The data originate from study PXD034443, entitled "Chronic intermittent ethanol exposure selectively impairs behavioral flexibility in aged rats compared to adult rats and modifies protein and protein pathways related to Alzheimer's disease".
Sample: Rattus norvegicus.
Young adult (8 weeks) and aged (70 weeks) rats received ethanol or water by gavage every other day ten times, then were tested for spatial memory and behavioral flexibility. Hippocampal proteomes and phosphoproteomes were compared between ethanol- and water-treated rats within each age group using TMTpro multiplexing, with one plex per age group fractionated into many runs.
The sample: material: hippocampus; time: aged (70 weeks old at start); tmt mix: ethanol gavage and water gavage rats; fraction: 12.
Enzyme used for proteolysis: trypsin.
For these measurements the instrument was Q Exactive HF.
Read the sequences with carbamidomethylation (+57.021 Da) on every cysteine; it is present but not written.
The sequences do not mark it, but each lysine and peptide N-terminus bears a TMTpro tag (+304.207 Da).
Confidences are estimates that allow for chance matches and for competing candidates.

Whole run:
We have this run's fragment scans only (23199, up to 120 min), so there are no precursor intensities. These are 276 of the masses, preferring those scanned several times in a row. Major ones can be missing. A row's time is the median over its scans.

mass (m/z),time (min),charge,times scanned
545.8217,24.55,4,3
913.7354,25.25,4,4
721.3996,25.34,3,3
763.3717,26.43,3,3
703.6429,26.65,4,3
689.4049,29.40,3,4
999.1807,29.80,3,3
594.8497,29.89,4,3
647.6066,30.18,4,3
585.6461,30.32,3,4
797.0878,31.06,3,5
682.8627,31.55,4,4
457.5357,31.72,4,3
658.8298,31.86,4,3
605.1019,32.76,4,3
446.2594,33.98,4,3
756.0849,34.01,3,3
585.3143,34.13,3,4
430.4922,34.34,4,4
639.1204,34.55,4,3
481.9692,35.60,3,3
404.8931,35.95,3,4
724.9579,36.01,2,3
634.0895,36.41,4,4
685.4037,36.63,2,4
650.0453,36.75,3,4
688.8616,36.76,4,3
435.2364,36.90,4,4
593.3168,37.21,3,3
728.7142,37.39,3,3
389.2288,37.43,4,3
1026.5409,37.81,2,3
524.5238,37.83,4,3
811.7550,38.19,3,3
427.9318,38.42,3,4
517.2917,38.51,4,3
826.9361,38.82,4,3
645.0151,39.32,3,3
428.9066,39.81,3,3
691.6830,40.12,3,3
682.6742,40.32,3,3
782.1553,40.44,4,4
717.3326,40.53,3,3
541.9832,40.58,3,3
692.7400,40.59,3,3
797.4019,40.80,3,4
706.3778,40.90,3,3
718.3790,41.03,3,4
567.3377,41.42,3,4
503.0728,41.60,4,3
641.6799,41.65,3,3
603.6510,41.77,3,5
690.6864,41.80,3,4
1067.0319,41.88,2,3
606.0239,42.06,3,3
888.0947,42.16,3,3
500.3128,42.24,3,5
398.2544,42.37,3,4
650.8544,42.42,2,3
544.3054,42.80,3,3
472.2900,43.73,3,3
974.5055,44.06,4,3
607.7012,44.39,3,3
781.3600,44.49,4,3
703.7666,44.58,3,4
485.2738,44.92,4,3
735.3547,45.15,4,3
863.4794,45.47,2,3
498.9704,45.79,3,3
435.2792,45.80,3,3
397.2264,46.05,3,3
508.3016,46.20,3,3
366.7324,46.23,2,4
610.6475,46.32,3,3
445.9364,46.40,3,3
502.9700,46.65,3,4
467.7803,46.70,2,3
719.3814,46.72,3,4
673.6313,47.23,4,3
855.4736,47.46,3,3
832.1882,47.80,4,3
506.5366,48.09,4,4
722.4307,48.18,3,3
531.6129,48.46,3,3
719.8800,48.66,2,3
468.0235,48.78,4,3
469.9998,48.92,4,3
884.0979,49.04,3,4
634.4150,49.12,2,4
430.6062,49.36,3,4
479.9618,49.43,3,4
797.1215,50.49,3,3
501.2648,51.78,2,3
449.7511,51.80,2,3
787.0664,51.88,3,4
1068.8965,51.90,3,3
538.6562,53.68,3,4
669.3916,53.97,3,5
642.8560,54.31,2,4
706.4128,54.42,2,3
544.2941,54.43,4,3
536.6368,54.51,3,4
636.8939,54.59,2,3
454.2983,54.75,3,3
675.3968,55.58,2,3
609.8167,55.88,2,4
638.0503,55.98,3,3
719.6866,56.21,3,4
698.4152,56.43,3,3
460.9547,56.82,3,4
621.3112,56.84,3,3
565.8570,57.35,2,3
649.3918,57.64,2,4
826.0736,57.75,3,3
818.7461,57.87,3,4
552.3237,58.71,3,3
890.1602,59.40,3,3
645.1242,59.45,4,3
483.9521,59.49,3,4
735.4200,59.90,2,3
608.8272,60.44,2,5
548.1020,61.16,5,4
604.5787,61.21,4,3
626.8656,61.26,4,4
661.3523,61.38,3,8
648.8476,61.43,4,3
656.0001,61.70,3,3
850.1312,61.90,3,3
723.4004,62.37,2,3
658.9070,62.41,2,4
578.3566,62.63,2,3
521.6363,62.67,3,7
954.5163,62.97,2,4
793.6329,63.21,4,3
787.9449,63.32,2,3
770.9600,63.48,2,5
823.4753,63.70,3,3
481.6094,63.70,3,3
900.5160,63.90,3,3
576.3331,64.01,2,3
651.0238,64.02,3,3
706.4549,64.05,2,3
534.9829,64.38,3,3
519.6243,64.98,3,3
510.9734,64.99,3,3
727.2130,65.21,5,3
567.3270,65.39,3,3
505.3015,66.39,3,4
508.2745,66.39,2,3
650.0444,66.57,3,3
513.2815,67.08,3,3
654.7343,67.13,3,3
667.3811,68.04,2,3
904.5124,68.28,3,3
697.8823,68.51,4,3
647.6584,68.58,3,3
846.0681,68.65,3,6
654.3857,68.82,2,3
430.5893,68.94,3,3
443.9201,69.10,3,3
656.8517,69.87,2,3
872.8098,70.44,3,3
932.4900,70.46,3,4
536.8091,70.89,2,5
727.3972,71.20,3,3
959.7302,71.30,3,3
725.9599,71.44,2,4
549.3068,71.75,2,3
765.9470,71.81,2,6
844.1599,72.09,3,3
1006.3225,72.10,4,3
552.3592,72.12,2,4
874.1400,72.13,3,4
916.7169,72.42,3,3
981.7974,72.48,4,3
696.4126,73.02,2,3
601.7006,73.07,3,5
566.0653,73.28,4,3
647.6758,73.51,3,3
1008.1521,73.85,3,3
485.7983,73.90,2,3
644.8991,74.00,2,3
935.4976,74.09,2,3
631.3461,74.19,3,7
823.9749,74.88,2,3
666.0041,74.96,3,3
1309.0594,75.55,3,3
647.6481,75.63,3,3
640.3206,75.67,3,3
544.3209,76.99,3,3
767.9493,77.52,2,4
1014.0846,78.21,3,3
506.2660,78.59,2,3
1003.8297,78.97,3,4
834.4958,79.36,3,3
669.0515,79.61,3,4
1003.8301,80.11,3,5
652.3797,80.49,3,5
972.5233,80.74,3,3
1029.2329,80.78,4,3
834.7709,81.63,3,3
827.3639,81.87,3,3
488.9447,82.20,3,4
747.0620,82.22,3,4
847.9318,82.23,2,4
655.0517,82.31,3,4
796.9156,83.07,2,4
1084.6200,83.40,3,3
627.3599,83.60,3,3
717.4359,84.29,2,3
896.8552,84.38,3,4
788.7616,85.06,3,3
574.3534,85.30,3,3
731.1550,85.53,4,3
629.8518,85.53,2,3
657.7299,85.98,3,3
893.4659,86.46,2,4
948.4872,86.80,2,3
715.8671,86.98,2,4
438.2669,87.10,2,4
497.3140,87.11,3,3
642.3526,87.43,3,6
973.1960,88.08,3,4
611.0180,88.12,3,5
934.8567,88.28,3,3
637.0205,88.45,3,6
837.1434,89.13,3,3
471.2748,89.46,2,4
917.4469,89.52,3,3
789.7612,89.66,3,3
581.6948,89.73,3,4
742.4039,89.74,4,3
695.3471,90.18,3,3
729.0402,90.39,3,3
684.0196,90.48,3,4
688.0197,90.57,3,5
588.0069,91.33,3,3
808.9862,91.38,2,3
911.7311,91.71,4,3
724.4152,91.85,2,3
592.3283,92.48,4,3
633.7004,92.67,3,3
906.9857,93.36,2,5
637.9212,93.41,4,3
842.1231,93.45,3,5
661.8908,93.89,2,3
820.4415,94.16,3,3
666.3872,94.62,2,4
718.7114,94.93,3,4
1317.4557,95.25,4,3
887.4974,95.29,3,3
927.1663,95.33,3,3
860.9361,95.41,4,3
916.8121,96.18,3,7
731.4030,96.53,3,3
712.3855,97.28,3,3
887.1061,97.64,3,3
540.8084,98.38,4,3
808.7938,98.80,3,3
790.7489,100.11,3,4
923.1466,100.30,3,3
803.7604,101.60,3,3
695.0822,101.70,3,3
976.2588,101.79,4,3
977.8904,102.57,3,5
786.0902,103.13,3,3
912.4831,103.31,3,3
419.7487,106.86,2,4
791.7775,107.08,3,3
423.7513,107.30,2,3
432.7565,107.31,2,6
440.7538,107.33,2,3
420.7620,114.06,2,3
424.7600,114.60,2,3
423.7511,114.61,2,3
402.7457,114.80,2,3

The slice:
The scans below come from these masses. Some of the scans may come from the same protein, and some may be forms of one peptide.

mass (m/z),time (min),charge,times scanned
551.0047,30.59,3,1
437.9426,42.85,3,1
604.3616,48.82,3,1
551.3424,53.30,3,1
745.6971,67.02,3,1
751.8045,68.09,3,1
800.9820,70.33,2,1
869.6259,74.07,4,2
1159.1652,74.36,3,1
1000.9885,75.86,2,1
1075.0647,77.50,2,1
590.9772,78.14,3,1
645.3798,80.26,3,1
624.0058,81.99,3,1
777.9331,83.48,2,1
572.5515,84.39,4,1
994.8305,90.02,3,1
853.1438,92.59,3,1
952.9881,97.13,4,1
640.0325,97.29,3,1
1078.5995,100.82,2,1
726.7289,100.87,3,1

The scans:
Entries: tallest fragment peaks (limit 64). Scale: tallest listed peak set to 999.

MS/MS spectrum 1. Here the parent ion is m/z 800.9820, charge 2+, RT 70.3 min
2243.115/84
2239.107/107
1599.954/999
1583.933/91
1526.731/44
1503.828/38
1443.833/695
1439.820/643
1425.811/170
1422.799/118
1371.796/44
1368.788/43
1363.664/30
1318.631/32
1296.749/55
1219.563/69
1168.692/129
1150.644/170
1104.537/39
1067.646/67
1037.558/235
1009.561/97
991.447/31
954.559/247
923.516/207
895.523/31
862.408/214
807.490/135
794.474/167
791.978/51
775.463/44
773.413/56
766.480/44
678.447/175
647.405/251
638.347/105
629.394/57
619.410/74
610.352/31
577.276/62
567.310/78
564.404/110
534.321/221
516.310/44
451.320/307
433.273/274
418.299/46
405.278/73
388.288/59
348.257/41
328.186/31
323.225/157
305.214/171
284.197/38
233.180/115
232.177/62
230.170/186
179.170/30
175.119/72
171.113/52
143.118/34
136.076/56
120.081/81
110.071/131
Leading candidate: QTIFENLK (0.99)
Protein: Histone deacetylase 3 (Hdac3, Q6P6W3)
What each peak is:
120.081	F immonium
305.214	tag ion
405.278	a(1)
433.273	b(1)
451.320	y(1)
516.310	b(2)-H2O
534.321	b(2)
564.404	y(2)
619.410	a(3)
629.394	b(3)-H2O
647.405	b(3)
678.447	y(3)
766.480	a(4)
791.978	prec-H2O²⁺
794.474	b(4)
807.490	y(4)
895.523	a(5)
923.516	b(5)
954.559	y(5)
1009.561	a(6)
1037.558	b(6)
1067.646	y(6)
1150.644	b(7)
1168.692	y(7)

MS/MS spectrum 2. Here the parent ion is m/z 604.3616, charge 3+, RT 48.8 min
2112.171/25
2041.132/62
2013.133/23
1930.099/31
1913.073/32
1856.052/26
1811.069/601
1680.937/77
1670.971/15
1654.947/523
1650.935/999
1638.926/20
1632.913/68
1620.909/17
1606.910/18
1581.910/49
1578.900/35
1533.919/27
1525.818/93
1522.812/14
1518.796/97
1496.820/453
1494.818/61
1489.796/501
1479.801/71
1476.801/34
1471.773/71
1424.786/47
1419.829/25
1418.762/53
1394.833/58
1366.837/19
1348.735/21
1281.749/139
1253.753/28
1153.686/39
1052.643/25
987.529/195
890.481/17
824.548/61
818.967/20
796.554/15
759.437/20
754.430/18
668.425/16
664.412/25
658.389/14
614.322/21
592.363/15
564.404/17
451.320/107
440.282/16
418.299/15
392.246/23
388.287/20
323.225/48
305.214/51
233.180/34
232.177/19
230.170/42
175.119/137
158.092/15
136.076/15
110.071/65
Leading candidate: SKPMTQILER (0.90)
Protein: Inositol hexakisphosphate and diphosphoinositol-pentakisphosphate kinase 1 (Ppip5k1, P0C644)
What each peak is:
158.092	y(1)-NH3
175.119	y(1)
305.214	tag ion
392.246	b(1)
658.389	y(5)
759.437	y(6)
796.554	a(2)
824.548	b(2)
890.481	y(7)
987.529	y(8)
1052.643	b(4)
1153.686	b(5)
1253.753	a(6)
1281.749	b(6)
1366.837	a(7)
1394.833	b(7)
1419.829	y(9)
1811.069	prec

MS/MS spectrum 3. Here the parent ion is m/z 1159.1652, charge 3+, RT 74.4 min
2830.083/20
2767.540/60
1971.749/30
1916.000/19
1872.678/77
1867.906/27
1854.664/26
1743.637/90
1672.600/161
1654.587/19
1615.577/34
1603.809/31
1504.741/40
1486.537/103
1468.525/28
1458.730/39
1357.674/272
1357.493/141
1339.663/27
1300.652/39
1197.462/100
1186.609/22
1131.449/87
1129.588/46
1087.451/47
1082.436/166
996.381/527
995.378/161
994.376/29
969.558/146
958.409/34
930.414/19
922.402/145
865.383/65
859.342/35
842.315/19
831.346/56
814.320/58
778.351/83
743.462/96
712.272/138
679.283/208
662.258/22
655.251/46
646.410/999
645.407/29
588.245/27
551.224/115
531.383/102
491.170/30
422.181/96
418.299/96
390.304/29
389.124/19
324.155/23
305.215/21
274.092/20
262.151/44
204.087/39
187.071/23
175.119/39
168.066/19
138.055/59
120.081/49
Leading candidate: LLDPPECGNGFVEAGEECDCGSVQECSR (0.99)
Protein: ADAM metallopeptidase domain 11 (Adam11, D4A6U1)
What each peak is:
120.081	F immonium
175.119	y(1)
187.071	internal GE
262.151	y(2)
305.215	tag ion
324.155	internal PPE
389.124	internal CGNG
390.304	a(1)
418.299	b(1)
422.181	y(3)
531.383	b(2)
551.224	y(4)
646.410	b(3)
655.251	internal PPECGN
662.258	y(5)-NH3
679.283	y(5)
743.462	b(4)
778.351	y(6)
865.383	y(7)
922.402	y(8)
969.558	b(6)
1082.436	y(9)
1129.588	b(7)
1186.609	b(8)
1197.462	y(10)
1300.652	b(9)
1339.663	b(10)-H2O
1357.493	y(11)
1357.674	b(10)
1468.525	y(12)-H2O
1486.537	y(12)
1504.741	b(11)
1603.809	b(12)
1615.577	y(13)
1654.587	y(14)-H2O
1672.600	y(14)
1743.637	y(15)
1854.664	y(16)-H2O
1872.678	y(16)
1971.749	y(17)
2830.083	y(25)

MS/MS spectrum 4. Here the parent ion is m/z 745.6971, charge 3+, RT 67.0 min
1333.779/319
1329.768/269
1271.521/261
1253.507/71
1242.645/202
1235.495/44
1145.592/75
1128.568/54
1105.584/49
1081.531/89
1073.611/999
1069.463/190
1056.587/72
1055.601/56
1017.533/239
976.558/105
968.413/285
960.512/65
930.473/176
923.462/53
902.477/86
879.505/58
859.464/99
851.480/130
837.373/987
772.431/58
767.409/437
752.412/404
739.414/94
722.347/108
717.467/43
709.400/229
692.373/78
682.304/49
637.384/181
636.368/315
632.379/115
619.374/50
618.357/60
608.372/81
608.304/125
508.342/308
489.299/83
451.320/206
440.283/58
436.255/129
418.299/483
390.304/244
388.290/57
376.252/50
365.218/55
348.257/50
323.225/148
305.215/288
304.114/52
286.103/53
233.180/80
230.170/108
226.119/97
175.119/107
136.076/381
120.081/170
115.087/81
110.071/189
Leading candidate: MGDNDMTSDLVDEGK (0.99)
Protein: LMBR1 domain containing 2 (Lmbrd2, D3ZUP8)
What each peak is:
286.103	internal TSD-H2O
304.114	internal TSD
305.215	tag ion
436.255	b(1)
451.320	y(1)
508.342	y(2)
608.304	b(3)
619.374	y(3)-H2O
637.384	y(3)
722.347	b(4)
752.412	y(4)
837.373	b(5)
851.480	y(5)
968.413	b(6)
1069.463	b(7)
1253.507	b(9)-H2O
1271.521	b(9)

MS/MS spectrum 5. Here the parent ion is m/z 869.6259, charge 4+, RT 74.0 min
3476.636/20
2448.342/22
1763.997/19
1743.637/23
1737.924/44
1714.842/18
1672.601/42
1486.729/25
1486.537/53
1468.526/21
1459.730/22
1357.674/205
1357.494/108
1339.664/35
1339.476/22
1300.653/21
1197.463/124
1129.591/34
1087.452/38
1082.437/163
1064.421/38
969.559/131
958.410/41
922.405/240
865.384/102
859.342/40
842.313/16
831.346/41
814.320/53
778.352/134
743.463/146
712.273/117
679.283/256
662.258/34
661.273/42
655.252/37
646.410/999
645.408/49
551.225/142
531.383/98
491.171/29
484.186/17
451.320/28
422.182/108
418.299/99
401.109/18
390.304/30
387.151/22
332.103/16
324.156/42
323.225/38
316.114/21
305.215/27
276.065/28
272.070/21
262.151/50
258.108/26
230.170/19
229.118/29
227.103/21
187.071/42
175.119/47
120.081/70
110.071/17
The same neutral mass as scan 3, at another charge and at about the same time. Recurring here: that scan's y(7), y(8), y(9), y(10), y(11), y(12), y(14) and y(15).
Leading candidate: LLDPPECGNGFVEAGEECDCGSVQECSR (0.99)
Protein: ADAM metallopeptidase domain 11 (Adam11, D4A6U1)
What each peak is:
120.081	F immonium
175.119	y(1)
187.071	internal GE
227.103	internal PE
229.118	internal LD
258.108	internal QE
262.151	y(2)
276.065	internal CD
305.215	tag ion
316.114	internal GEE
324.156	internal PPE
332.103	internal CGN
387.151	internal EAGE
390.304	a(1)
418.299	b(1)
422.182	y(3)
484.186	internal PPEC
531.383	b(2)
551.225	y(4)
646.410	b(3)
655.252	internal PPECGN
661.273	y(5)-H2O
662.258	y(5)-NH3
679.283	y(5)
743.463	b(4)
778.352	y(6)
865.384	y(7)
922.405	y(8)
969.559	b(6)
1064.421	y(9)-H2O
1082.437	y(9)
1129.591	b(7)
1197.463	y(10)
1300.653	b(9)
1339.476	y(11)-H2O
1339.664	b(10)-H2O
1357.494	y(11)
1357.674	b(10)
1468.526	y(12)-H2O
1486.537	y(12)
1486.729	b(11)-H2O
1672.601	y(14)
1714.842	b(13)-H2O
1743.637	y(15)

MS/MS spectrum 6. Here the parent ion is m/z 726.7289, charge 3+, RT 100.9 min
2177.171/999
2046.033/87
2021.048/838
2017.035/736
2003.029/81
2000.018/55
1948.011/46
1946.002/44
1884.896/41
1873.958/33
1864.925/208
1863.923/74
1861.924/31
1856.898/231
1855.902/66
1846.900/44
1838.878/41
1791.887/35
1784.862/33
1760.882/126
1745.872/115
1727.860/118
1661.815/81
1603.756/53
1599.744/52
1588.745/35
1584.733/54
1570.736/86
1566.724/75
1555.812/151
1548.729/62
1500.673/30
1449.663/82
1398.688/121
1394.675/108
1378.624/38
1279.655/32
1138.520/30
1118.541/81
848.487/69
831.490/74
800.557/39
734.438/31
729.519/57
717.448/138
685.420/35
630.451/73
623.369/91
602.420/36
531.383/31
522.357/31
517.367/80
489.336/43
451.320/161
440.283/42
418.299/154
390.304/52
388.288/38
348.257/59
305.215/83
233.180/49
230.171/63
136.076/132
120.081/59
Leading candidate: IVLVAMETWADGDK with a sodium ion in place of a proton (+21.982 Da) (unlocalised) (0.90)
Protein: ADAM metallopeptidase domain 11 (Adam11, D4A6U1)
What each peak is:
305.215	tag ion
390.304	a(1)
418.299	b(1)
451.320	y(1)
517.367	b(2)
623.369	y(3)
630.451	b(3)
729.519	b(4)
800.557	b(5)
1378.624	y(9)
1449.663	y(10)
1548.729	y(11)
1555.812	b(11)
1661.815	y(12)
1727.860	b(13)
1760.882	y(13)

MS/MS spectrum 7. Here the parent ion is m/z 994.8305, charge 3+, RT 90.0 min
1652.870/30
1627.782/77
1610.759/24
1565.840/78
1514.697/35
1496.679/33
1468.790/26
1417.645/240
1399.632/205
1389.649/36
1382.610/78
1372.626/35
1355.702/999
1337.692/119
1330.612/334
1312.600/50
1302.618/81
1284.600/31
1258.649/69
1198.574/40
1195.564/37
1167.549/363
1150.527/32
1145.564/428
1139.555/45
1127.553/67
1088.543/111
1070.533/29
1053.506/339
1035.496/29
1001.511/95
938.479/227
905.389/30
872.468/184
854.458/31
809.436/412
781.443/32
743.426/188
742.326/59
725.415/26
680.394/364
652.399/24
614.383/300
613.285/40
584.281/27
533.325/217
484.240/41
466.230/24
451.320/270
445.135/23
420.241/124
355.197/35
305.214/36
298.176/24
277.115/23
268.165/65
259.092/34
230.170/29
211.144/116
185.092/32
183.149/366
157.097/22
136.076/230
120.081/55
Leading candidate: DIFEEDNYSPIPIGSEEEYK (0.99)
Protein: Exocyst complex component 6 (Exoc6, O54923)
What each peak is:
120.081	F immonium
136.076	Y immonium
157.097	internal SP-CO
183.149	internal PI-CO
185.092	internal SP
211.144	internal PI
259.092	internal EE
268.165	internal PIG
298.176	internal SPI
305.214	tag ion
355.197	internal PIGS
420.241	b(1)
451.320	y(1)
484.240	internal PIGSE
533.325	b(2)
613.285	internal PIGSEE
614.383	y(2)
652.399	a(3)
680.394	b(3)
725.415	y(3)-H2O
743.426	y(3)
781.443	a(4)
809.436	b(4)
854.458	y(4)-H2O
872.468	y(4)
938.479	b(5)
1001.511	y(5)
1035.496	b(6)-H2O
1053.506	b(6)
1070.533	y(6)-H2O
1088.543	y(6)
1127.553	y(7)-H2O
1139.555	a(7)
1145.564	y(7)
1150.527	b(7)-NH3
1167.549	b(7)
1258.649	y(8)
1302.618	a(8)
1312.600	b(8)-H2O
1330.612	b(8)
1337.692	y(9)-H2O
1355.702	y(9)
1389.649	a(9)
1399.632	b(9)-H2O
1417.645	b(9)
1468.790	y(10)
1496.679	b(10)-H2O
1514.697	b(10)
1565.840	y(11)
1610.759	b(11)-NH3
1627.782	b(11)
1652.870	y(12)

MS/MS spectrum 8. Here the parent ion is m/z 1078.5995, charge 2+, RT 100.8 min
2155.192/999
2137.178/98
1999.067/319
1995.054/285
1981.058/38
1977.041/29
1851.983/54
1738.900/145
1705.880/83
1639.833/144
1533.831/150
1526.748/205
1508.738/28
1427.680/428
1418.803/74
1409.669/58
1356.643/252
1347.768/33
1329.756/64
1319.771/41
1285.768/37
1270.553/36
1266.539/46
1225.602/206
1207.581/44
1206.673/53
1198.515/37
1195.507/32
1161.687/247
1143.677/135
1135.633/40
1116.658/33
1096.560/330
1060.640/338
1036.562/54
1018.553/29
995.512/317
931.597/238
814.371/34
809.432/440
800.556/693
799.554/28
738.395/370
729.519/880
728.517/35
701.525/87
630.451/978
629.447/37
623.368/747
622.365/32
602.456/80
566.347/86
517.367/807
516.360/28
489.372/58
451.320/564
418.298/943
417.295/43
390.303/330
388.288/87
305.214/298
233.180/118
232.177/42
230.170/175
Against scan 6, this peptide measures about 21.98 Da lighter. Recurring here: scan 6's b(1), b(2), b(3), b(4), b(5), y(1) and y(3). Shifted by that mass: scan 6's b(11) to 1533.831, b(13) to 1705.880, y(9) to 1356.643, y(10) to 1427.680, y(11) to 1526.748.
Leading candidate: IVLVAMETWADGDK (0.99)
Protein: ADAM metallopeptidase domain 11 (Adam11, D4A6U1)
What each peak is:
305.214	tag ion
390.303	a(1)
418.298	b(1)
451.320	y(1)
489.372	a(2)
517.367	b(2)
566.347	y(2)
602.456	a(3)
623.368	y(3)
630.451	b(3)
701.525	a(4)
729.519	b(4)
738.395	y(4)
800.556	b(5)
809.432	y(5)
931.597	b(6)
995.512	y(6)
1060.640	b(7)
1096.560	y(7)
1143.677	b(8)-H2O
1161.687	b(8)
1207.581	y(8)-H2O
1225.602	y(8)
1319.771	a(9)
1329.756	b(9)-H2O
1347.768	b(9)
1356.643	y(9)
1409.669	y(10)-H2O
1418.803	b(10)
1427.680	y(10)
1508.738	y(11)-H2O
1526.748	y(11)
1533.831	b(11)
1639.833	y(12)
1705.880	b(13)
1738.900	y(13)

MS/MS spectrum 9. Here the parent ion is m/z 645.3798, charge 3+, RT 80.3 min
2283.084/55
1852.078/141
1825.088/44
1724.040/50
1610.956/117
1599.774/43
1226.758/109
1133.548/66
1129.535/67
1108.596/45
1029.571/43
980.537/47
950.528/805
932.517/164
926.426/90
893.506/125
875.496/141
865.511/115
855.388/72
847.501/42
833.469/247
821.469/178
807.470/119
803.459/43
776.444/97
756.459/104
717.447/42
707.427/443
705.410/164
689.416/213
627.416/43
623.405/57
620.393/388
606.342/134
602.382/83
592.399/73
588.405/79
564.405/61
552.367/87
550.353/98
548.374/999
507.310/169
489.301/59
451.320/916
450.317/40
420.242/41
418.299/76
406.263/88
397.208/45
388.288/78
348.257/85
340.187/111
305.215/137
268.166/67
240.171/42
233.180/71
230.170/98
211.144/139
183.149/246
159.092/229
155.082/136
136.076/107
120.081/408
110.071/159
Leading candidate: TTISWGPLEPPK (0.99)
Protein: Rho guanine nucleotide exchange factor 7 (Arhgef7, O55043)
What each peak is:
155.082	internal GP
159.092	W immonium
183.149	internal PL-CO
211.144	internal PL
268.166	internal GPL
305.215	tag ion
340.187	internal PLE
397.208	internal GPLE
406.263	b(1)
451.320	y(1)
489.301	b(2)-H2O
507.310	b(2)
548.374	y(2)
592.399	a(3)
602.382	b(3)-H2O
620.393	b(3)
627.416	y(3)-H2O
689.416	b(4)-H2O
705.410	y(10)-H2O²⁺
707.427	b(4)
756.459	y(4)-H2O
865.511	a(5)
875.496	b(5)-H2O
893.506	b(5)
932.517	b(6)-H2O
950.528	b(6)
1029.571	b(7)-H2O

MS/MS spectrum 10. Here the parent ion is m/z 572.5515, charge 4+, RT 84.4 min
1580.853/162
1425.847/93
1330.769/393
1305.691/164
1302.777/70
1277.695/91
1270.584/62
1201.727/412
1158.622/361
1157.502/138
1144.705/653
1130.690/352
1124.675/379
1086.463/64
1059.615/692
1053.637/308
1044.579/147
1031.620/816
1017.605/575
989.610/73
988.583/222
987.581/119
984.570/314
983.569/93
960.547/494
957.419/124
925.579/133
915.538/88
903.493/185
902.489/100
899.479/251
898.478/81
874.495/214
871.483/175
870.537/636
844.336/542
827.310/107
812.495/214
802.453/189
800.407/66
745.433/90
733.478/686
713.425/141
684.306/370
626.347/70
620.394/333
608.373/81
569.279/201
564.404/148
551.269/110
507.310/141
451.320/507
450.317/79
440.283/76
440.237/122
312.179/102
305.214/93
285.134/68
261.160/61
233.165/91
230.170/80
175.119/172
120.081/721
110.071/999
Leading candidate: TTLLHFLAEICDEQHR (0.99)
Protein: Diaphanous-related formin 2 (Diaph2, A0A8I5ZUN2)
What each peak is:
110.071	H immonium
120.081	F immonium
175.119	y(1)
233.165	internal FL-CO
261.160	internal FL
285.134	internal HF
305.214	tag ion
312.179	y(2)
440.237	y(3)
507.310	b(2)
551.269	y(4)-H2O
569.279	y(4)
620.394	b(3)
684.306	y(5)
713.425	b(10)-H2O²⁺
733.478	b(4)
802.453	b(11)²⁺
827.310	y(6)-NH3
844.336	y(6)
870.537	b(5)
957.419	y(7)
989.610	a(6)
1017.605	b(6)
1086.463	y(8)
1130.690	b(7)
1157.502	y(9)
1201.727	b(8)
1270.584	y(10)
1302.777	a(9)
1330.769	b(9)
1425.847	b(10)-H2O

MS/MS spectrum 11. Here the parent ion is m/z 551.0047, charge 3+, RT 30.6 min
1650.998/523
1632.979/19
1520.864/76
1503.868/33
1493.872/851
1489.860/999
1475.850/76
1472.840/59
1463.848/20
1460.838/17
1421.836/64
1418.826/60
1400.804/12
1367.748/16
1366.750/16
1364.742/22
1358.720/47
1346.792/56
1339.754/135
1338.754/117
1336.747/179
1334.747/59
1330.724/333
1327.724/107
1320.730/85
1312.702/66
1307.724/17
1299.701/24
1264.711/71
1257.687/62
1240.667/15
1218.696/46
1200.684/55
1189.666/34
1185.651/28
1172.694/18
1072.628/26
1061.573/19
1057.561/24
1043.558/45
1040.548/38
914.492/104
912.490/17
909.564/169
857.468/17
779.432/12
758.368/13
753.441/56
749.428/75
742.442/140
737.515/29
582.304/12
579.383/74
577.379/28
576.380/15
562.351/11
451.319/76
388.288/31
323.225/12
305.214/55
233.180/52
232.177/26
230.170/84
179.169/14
Leading candidate: KGYAGDK (0.25)
Protein: Basement membrane-specific heparan sulfate proteoglycan core protein (Lama1, D4A409), if the peptide is right
What each peak is:
305.214	tag ion
451.319	y(1)
737.515	b(1)
857.468	y(5)
914.492	y(6)
1172.694	a(6)
1200.684	b(6)
1650.998	prec

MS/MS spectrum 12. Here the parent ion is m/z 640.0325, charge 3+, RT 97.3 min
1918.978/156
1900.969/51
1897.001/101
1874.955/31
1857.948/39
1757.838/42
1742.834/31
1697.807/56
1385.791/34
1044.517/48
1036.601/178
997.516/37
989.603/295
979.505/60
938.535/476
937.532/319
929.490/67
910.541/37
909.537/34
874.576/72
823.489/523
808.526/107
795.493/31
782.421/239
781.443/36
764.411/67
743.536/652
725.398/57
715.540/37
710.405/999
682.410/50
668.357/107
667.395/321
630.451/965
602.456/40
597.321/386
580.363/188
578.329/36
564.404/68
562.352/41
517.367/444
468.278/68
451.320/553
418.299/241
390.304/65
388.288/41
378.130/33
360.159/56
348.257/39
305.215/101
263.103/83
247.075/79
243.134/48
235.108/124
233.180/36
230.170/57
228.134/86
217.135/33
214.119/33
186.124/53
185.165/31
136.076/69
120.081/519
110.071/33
Leading candidate: IVLLMDFDSEK (0.99)
Protein: Vacuolar protein sorting-associated protein 41 homolog (Vps41, A0A8I5ZWM9)
What each peak is:
120.081	F immonium
235.108	internal DF-CO
247.075	internal MD
263.103	internal DF
305.215	tag ion
360.159	internal LMD
378.130	internal DFD
390.304	a(1)
418.299	b(1)
451.320	y(1)
517.367	b(2)
562.352	y(2)-H2O
580.363	y(2)
602.456	a(3)
630.451	b(3)
667.395	y(3)
715.540	a(4)
743.536	b(4)
764.411	y(4)-H2O
782.421	y(4)
874.576	b(5)
929.490	y(5)
989.603	b(6)
1044.517	y(6)

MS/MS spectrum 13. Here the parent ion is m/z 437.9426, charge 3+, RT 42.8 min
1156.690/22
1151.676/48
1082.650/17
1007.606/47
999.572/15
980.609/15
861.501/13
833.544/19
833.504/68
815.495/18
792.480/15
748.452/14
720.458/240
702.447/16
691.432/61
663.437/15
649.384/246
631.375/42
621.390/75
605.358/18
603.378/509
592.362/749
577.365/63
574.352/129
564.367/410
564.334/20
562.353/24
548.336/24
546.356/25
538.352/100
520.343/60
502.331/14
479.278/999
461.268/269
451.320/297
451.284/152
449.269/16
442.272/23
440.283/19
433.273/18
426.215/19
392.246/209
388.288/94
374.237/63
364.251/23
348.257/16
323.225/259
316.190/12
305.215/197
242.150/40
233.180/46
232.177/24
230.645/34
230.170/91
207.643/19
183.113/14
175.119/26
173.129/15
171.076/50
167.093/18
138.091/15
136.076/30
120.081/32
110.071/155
Leading candidate: SSPVVSK (0.50)
Protein: FAM20A (Fam20a, J9JIJ5), if the peptide is right
What each peak is:
305.215	tag ion
364.251	a(1)
392.246	b(1)
451.284	a(2)
451.320	y(1)
461.268	b(2)-H2O
479.278	b(2)
520.343	y(2)-H2O
538.352	y(2)
548.336	a(3)
833.504	a(6)
833.544	y(5)
861.501	b(6)

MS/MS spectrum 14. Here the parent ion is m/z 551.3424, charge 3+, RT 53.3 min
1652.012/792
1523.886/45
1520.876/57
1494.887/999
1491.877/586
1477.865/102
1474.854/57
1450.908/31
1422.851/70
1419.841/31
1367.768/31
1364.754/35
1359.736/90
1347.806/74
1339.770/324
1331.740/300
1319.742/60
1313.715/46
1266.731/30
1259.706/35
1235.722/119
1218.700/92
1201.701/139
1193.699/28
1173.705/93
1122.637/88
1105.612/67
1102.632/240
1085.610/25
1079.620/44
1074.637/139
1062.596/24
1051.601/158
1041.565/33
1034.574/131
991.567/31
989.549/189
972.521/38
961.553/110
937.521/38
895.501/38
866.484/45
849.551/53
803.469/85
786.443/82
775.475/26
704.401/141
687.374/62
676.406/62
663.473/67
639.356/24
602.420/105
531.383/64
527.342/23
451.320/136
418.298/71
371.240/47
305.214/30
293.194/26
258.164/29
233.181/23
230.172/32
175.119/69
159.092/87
Leading candidate: RNEVWLVK (0.99)
Protein: Heme-binding protein 1 (Hebp1, A0A9K3Y6Z3)
What each peak is:
159.092	W immonium
305.214	tag ion
451.320	y(1)
663.473	y(3)
676.406	a(3)
687.374	b(3)-NH3
704.401	b(3)
775.475	a(4)
786.443	b(4)-NH3
803.469	b(4)
849.551	y(4)
961.553	a(5)
972.521	b(5)-NH3
989.549	b(5)
1074.637	a(6)
1085.610	b(6)-NH3
1102.632	b(6)
1173.705	y(7)-H2O
1201.701	b(7)
1652.012	prec

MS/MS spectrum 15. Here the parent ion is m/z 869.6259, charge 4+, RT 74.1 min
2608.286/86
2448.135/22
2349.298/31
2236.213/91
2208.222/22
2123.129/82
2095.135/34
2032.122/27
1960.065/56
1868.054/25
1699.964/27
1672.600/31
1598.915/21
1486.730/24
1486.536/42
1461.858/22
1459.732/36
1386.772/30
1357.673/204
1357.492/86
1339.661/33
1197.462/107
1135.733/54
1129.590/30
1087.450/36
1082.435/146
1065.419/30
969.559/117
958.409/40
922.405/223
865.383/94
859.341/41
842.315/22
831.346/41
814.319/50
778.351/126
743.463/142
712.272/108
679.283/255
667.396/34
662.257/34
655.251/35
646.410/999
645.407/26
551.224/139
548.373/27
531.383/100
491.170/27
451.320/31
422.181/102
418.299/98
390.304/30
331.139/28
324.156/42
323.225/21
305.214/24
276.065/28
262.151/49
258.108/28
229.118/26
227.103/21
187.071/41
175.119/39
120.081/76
The same precursor as scan 5 and at about the same time. The peaks in common include scan 5's y(6), y(7), y(8), y(9), y(10), y(11), y(12) and y(14).
Leading candidate: LLDPPECGNGFVEAGEECDCGSVQECSR (0.99)
Protein: ADAM metallopeptidase domain 11 (Adam11, D4A6U1)
What each peak is:
120.081	F immonium
175.119	y(1)
187.071	internal GE
227.103	internal PE
229.118	internal LD
258.108	internal QE
262.151	y(2)
276.065	internal CD
305.214	tag ion
324.156	internal PPE
331.139	y(5)-H2O²⁺
390.304	a(1)
418.299	b(1)
422.181	y(3)
531.383	b(2)
551.224	y(4)
646.410	b(3)
655.251	internal PPECGN
662.257	y(5)-NH3
679.283	y(5)
743.463	b(4)
778.351	y(6)
865.383	y(7)
922.405	y(8)
969.559	b(6)
1082.435	y(9)
1129.590	b(7)
1197.462	y(10)
1339.661	b(10)-H2O
1357.492	y(11)
1357.673	b(10)
1486.536	y(12)
1486.730	b(11)-H2O
1672.600	y(14)

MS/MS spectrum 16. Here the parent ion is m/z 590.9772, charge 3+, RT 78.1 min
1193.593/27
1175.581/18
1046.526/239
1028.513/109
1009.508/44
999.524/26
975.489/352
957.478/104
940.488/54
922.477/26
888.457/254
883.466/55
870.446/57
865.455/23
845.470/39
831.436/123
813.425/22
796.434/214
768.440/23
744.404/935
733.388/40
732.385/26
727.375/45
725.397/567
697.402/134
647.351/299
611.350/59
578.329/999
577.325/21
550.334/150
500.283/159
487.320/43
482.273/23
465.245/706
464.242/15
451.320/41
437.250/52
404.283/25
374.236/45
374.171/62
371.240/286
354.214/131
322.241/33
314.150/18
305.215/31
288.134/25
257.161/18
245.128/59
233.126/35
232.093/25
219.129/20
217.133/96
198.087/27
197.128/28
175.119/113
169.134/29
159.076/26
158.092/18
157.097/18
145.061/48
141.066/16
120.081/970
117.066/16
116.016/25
Leading candidate: CLFASGSPFEPVR (0.99)
Protein: Malic enzyme (Me2, A0A0G2K502)
What each peak is:
117.066	internal SG-CO
120.081	F immonium
141.066	internal AS-H2O
145.061	internal SG
158.092	y(1)-NH3
159.076	internal AS
169.134	internal PV-CO
175.119	y(1)
197.128	internal PV
217.133	internal PF-CO
232.093	internal SGS
245.128	internal PF
257.161	y(2)-NH3
305.215	tag ion
354.214	y(3)-NH3
371.240	y(3)
374.171	internal PFE
437.250	a(1)
465.245	b(1)
482.273	y(4)-H2O
500.283	y(4)
550.334	a(2)
578.329	b(2)
647.351	y(5)
697.402	a(3)
725.397	b(3)
727.375	y(6)-NH3
744.404	y(6)
768.440	a(4)
796.434	b(4)
813.425	y(7)-H2O
831.436	y(7)
865.455	b(5)-H2O
870.446	y(8)-H2O
883.466	b(5)
888.457	y(8)
922.477	b(6)-H2O
940.488	b(6)
957.478	y(9)-H2O
975.489	y(9)
1009.508	b(7)-H2O
1028.513	y(10)-H2O
1046.526	y(10)
1175.581	y(11)-H2O
1193.593	y(11)

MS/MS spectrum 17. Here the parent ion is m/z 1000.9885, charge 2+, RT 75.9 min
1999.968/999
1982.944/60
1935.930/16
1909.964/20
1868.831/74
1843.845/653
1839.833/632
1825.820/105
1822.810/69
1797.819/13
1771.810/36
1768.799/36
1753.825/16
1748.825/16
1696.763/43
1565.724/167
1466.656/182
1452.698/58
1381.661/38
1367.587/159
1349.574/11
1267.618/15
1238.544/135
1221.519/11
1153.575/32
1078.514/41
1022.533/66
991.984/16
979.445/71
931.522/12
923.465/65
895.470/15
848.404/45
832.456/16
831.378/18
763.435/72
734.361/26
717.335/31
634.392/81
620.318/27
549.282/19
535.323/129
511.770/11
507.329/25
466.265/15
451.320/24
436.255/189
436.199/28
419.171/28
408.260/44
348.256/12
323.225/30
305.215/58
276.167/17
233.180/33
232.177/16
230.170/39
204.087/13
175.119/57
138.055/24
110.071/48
Leading candidate: MVVECVMNNAICTR (0.99)
Protein: Fatty acid-binding protein 5 (Fabp5, P55053)
What each peak is:
175.119	y(1)
276.167	y(2)
305.215	tag ion
408.260	a(1)
419.171	y(3)-NH3
436.199	y(3)
436.255	b(1)
507.329	a(2)
535.323	b(2)
549.282	y(4)
620.318	y(5)
634.392	b(3)
717.335	y(6)-NH3
734.361	y(6)
763.435	b(4)
831.378	y(7)-NH3
848.404	y(7)
895.470	a(5)
923.465	b(5)
979.445	y(8)
991.984	prec-H2O²⁺
1022.533	b(6)
1078.514	y(9)
1153.575	b(7)
1221.519	y(10)-NH3
1238.544	y(10)
1267.618	b(8)
1349.574	y(11)-H2O
1367.587	y(11)
1381.661	b(9)
1452.698	b(10)
1466.656	y(12)
1565.724	y(13)

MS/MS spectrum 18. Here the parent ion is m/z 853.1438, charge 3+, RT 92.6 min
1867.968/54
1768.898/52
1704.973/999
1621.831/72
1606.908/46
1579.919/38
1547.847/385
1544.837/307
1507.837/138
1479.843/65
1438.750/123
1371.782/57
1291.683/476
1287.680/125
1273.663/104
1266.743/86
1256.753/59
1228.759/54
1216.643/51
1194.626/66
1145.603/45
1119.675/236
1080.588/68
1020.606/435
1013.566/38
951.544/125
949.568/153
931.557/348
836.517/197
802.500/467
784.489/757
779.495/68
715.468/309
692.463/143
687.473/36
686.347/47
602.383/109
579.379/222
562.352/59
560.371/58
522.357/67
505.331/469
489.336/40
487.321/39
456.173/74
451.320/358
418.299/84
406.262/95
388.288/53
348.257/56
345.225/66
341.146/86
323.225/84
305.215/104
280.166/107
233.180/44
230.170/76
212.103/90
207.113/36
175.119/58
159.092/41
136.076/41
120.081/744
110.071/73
Leading candidate: TVPISFAVFPNEDGSLQK (0.99)
Protein: Heme-binding protein 1 (Hebp1, A0A9K3Y6Z3)
What each peak is:
120.081	F immonium
212.103	internal PN
305.215	tag ion
341.146	internal PNE
406.262	b(1)
451.320	y(1)
456.173	internal PNED
487.321	b(2)-H2O
505.331	b(2)
562.352	y(2)-NH3
579.379	y(2)
602.383	b(3)
687.473	a(4)
692.463	y(3)
715.468	b(4)
779.495	y(4)
784.489	b(5)-H2O
802.500	b(5)
836.517	y(5)
931.557	b(6)-H2O
949.568	b(6)
951.544	y(6)
1020.606	b(7)
1080.588	y(7)
1119.675	b(8)
1194.626	y(8)
1266.743	b(9)
1273.663	y(9)-H2O
1291.683	y(9)
1438.750	y(10)

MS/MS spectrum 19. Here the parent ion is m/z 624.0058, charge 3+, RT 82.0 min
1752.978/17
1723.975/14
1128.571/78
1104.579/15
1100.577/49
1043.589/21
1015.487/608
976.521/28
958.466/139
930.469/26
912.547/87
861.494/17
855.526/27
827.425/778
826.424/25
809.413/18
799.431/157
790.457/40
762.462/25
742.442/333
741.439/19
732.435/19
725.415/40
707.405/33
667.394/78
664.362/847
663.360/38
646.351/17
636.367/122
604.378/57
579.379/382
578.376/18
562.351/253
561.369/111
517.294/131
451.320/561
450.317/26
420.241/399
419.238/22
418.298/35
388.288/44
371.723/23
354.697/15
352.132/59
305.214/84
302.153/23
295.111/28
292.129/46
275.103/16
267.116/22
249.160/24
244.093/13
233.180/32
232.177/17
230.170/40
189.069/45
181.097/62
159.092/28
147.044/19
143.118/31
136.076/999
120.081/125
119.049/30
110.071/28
Leading candidate: DPFYMGLYQK (0.99)
Protein: Malic enzyme (Me2, A0A0G2K502)
What each peak is:
120.081	F immonium
136.076	Y immonium
189.069	internal MG
267.116	internal YM-CO
292.129	internal YQ
295.111	internal YM
302.153	internal MGL
305.214	tag ion
352.132	internal YMG
371.723	y(3)²⁺
420.241	b(1)
451.320	y(1)
517.294	b(2)
561.369	y(2)-H2O
562.351	y(2)-NH3
579.379	y(2)
636.367	a(3)
646.351	b(3)-H2O
664.362	b(3)
725.415	y(3)-NH3
742.442	y(3)
799.431	a(4)
809.413	b(4)-H2O
827.425	b(4)
855.526	y(4)
912.547	y(5)
930.469	a(5)
958.466	b(5)
1015.487	b(6)
1043.589	y(6)
1100.577	a(7)
1128.571	b(7)

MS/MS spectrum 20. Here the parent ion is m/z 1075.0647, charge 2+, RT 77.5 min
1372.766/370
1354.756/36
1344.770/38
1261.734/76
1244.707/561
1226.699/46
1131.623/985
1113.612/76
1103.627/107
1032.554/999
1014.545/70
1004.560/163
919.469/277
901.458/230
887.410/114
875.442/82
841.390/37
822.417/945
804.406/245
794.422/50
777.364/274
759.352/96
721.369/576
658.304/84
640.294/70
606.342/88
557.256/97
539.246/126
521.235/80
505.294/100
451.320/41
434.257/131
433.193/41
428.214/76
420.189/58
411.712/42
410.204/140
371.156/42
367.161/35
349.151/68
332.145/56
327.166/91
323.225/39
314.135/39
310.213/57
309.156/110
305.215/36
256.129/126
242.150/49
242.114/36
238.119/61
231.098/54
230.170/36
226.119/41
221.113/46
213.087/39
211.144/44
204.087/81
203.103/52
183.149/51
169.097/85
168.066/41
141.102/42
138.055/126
Leading candidate: EATDTPIVIQPASATETT (0.99)
Protein: DnaJ homolog subfamily C member 5 (Dnajc5, P60905)
What each peak is:
141.102	internal PA-CO
169.097	internal PA
183.149	internal PI-CO
203.103	y(2)-H2O
211.144	internal PI
213.087	internal TE-H2O
221.113	y(2)
226.119	internal QP
231.098	internal TE
238.119	internal PAS-H2O
242.150	internal IQ
256.129	internal PAS
305.215	tag ion
310.213	internal PIV
314.135	internal DTP
327.166	internal PASA
332.145	y(3)-H2O
428.214	internal PASAT
433.193	y(4)-H2O
434.257	b(1)
505.294	b(2)
557.256	internal PASATE
606.342	b(3)
721.369	b(4)
759.352	y(8)-H2O
777.364	y(8)
794.422	a(5)
804.406	b(5)-H2O
822.417	b(5)
887.410	y(9)-H2O
901.458	b(6)-H2O
919.469	b(6)
1004.560	a(7)
1014.545	b(7)-H2O
1032.554	b(7)
1103.627	a(8)
1113.612	b(8)-H2O
1131.623	b(8)
1226.699	b(9)-H2O
1244.707	b(9)
1344.770	a(10)
1354.756	b(10)-H2O
1372.766	b(10)

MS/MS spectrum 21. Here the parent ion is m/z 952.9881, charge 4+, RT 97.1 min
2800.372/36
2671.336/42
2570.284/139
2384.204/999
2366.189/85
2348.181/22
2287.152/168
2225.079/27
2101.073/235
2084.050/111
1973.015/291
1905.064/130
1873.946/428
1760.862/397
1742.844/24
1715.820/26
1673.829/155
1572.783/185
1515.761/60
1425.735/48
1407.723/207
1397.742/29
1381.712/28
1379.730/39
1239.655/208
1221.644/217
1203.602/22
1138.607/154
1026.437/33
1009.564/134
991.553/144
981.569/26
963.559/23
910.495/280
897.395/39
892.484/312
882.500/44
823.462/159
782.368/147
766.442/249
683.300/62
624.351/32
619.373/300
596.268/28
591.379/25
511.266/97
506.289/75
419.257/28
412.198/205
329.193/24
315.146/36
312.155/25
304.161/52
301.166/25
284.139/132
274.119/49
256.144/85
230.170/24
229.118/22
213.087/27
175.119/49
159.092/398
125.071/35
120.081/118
Leading candidate: NSLFGSVETWPWQVLSTGGKEDVSYEER (0.99)
Protein: Heme-binding protein 1 (Hebp1, A0A9K3Y6Z3)
What each peak is:
120.081	F immonium
159.092	W immonium
175.119	y(1)
229.118	internal VE
256.144	internal WP-CO
284.139	internal WP
304.161	y(2)
315.146	internal WQ
412.198	internal PWQ
419.257	b(1)
506.289	b(2)
511.266	internal PWQV
591.379	a(3)
596.268	y(4)
619.373	b(3)
624.351	internal PWQVL
683.300	y(5)
766.442	b(4)
782.368	y(6)
823.462	b(5)
882.500	a(6)
892.484	b(6)-H2O
897.395	y(7)
910.495	b(6)
981.569	a(7)
991.553	b(7)-H2O
1009.564	b(7)
1026.437	y(8)
1138.607	b(8)
1221.644	b(9)-H2O
1239.655	b(9)
1397.742	a(10)
1407.723	b(10)-H2O
1425.735	b(10)
1515.761	y(10)
1572.783	y(11)
1673.829	y(12)
1742.844	y(13)-H2O
1760.862	y(13)
1873.946	y(14)
1973.015	y(15)
2084.050	y(16)-NH3
2101.073	y(16)
2287.152	y(17)
2366.189	y(18)-H2O
2384.204	y(18)
2570.284	y(19)
2671.336	y(20)
2800.372	y(21)

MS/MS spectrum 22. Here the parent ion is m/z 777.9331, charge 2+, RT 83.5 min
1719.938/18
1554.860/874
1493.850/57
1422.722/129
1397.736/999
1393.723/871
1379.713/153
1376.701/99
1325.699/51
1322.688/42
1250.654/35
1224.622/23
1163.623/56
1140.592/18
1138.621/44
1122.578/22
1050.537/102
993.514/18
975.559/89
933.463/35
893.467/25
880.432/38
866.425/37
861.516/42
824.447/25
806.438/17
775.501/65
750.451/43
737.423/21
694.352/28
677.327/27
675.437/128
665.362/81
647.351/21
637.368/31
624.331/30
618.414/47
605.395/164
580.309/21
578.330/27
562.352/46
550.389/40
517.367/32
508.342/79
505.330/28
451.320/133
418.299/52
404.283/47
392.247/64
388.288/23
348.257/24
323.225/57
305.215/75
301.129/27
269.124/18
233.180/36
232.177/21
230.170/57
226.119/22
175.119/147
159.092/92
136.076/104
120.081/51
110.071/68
Leading candidate: SIGLWNYIER (0.99)
Protein: Basement membrane-specific heparan sulfate proteoglycan core protein (Lama1, D4A409)
What each peak is:
136.076	Y immonium
159.092	W immonium
175.119	y(1)
305.215	tag ion
392.247	b(1)
505.330	b(2)
562.352	b(3)
580.309	y(4)
675.437	b(4)
677.327	y(5)-NH3
694.352	y(5)
861.516	b(5)
880.432	y(6)
975.559	b(6)
993.514	y(7)
1050.537	y(8)
1138.621	b(7)
1163.623	y(9)
1554.860	prec

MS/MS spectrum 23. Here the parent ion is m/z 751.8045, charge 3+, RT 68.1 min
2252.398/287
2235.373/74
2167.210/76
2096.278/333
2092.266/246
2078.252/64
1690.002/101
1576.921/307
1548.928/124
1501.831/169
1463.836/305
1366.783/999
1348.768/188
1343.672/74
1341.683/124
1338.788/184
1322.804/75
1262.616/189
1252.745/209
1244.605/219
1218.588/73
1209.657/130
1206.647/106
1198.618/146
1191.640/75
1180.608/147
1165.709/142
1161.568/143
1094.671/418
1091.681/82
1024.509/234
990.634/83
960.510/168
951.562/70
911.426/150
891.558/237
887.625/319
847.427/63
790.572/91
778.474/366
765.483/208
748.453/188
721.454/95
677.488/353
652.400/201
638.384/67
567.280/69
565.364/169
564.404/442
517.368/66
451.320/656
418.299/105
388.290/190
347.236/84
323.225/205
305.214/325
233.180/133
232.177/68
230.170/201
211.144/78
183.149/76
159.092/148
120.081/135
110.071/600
Leading candidate: KIEDASNPLLLK (0.95)
Protein: non-specific serine/threonine protein kinase (Mapkapk2, Q80ZF4)
What each peak is:
305.214	tag ion
451.320	y(1)
564.404	y(2)
677.488	y(3)
790.572	y(4)
887.625	y(5)
1094.671	b(4)
1165.709	b(5)
1252.745	b(6)
1338.788	a(7)
1348.768	b(7)-H2O
1366.783	b(7)
1463.836	b(8)
1548.928	a(9)
1576.921	b(9)
1690.002	b(10)
Likely co-fragmented peptide: M[Oxidation]DWGTLHTVIGGVNK (3+, m/z 751.42): y(2) 565.364, b(2) 567.280, y(4) 721.454, y(5) 778.474, y(6) 891.558, b(5) 911.426, b(6) 1024.509, y(8) 1091.681, b(7) 1161.568, b(8) 1262.616

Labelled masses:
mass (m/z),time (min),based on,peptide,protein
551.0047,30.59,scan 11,KGYAGDK (only a guess),"Lama1, if the peptide is right"
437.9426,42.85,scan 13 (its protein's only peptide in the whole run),SSPVVSK (only a guess),"Fam20a, if the peptide is right (rests on one peptide)"
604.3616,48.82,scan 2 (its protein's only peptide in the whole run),SKPMTQILER,Ppip5k1 (rests on one peptide)
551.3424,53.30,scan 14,RNEVWLVK,Hebp1
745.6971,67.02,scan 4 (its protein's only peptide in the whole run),MGDNDMTSDLVDEGK,Lmbrd2 (rests on one peptide)
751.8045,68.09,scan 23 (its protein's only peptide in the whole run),KIEDASNPLLLK,Mapkapk2 (rests on one peptide)
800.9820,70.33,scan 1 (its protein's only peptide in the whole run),QTIFENLK,Hdac3 (rests on one peptide)
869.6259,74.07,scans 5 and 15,LLDPPECGNGFVEAGEECDCGSVQECSR,Adam11
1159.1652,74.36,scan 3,LLDPPECGNGFVEAGEECDCGSVQECSR,Adam11
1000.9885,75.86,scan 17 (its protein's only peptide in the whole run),MVVECVMNNAICTR,Fabp5 (rests on one peptide)
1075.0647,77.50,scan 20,EATDTPIVIQPASATETT,Dnajc5
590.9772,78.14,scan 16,CLFASGSPFEPVR,Me2
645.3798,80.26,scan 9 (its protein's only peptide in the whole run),TTISWGPLEPPK,Arhgef7 (rests on one peptide)
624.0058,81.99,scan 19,DPFYMGLYQK,Me2
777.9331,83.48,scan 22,SIGLWNYIER,Lama1
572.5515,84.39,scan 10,TTLLHFLAEICDEQHR,Diaph2
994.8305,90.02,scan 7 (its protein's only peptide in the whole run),DIFEEDNYSPIPIGSEEEYK,Exoc6 (rests on one peptide)
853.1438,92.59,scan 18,TVPISFAVFPNEDGSLQK,Hebp1
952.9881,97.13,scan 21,NSLFGSVETWPWQVLSTGGKEDVSYEER,Hebp1
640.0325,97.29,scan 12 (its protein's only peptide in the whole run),IVLLMDFDSEK,Vps41 (rests on one peptide)
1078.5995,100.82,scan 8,IVLVAMETWADGDK,Adam11
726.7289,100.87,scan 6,"IVLVAMETWADGDK and a sodium ion in place of a proton (+21.982 Da), position not fixed by the fragments",Adam11

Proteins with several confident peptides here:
- Scans 3, 5, 6, 8 and 15: 2 peptides of ADAM metallopeptidase domain 11 (Adam11, D4A6U1). These scans cover residues 250-263 and 406-433 of its 794 residues.
- Scans 14, 18 and 21: 3 peptides of Heme-binding protein 1 (Hebp1, A0A9K3Y6Z3). These scans cover residues 7-34, 79-96 and 182-189 of its 190 residues.
- Scans 16 and 19: 2 peptides of Malic enzyme (Me2, A0A0G2K502). These scans cover residues 229-238 and 455-467 of its 598 residues.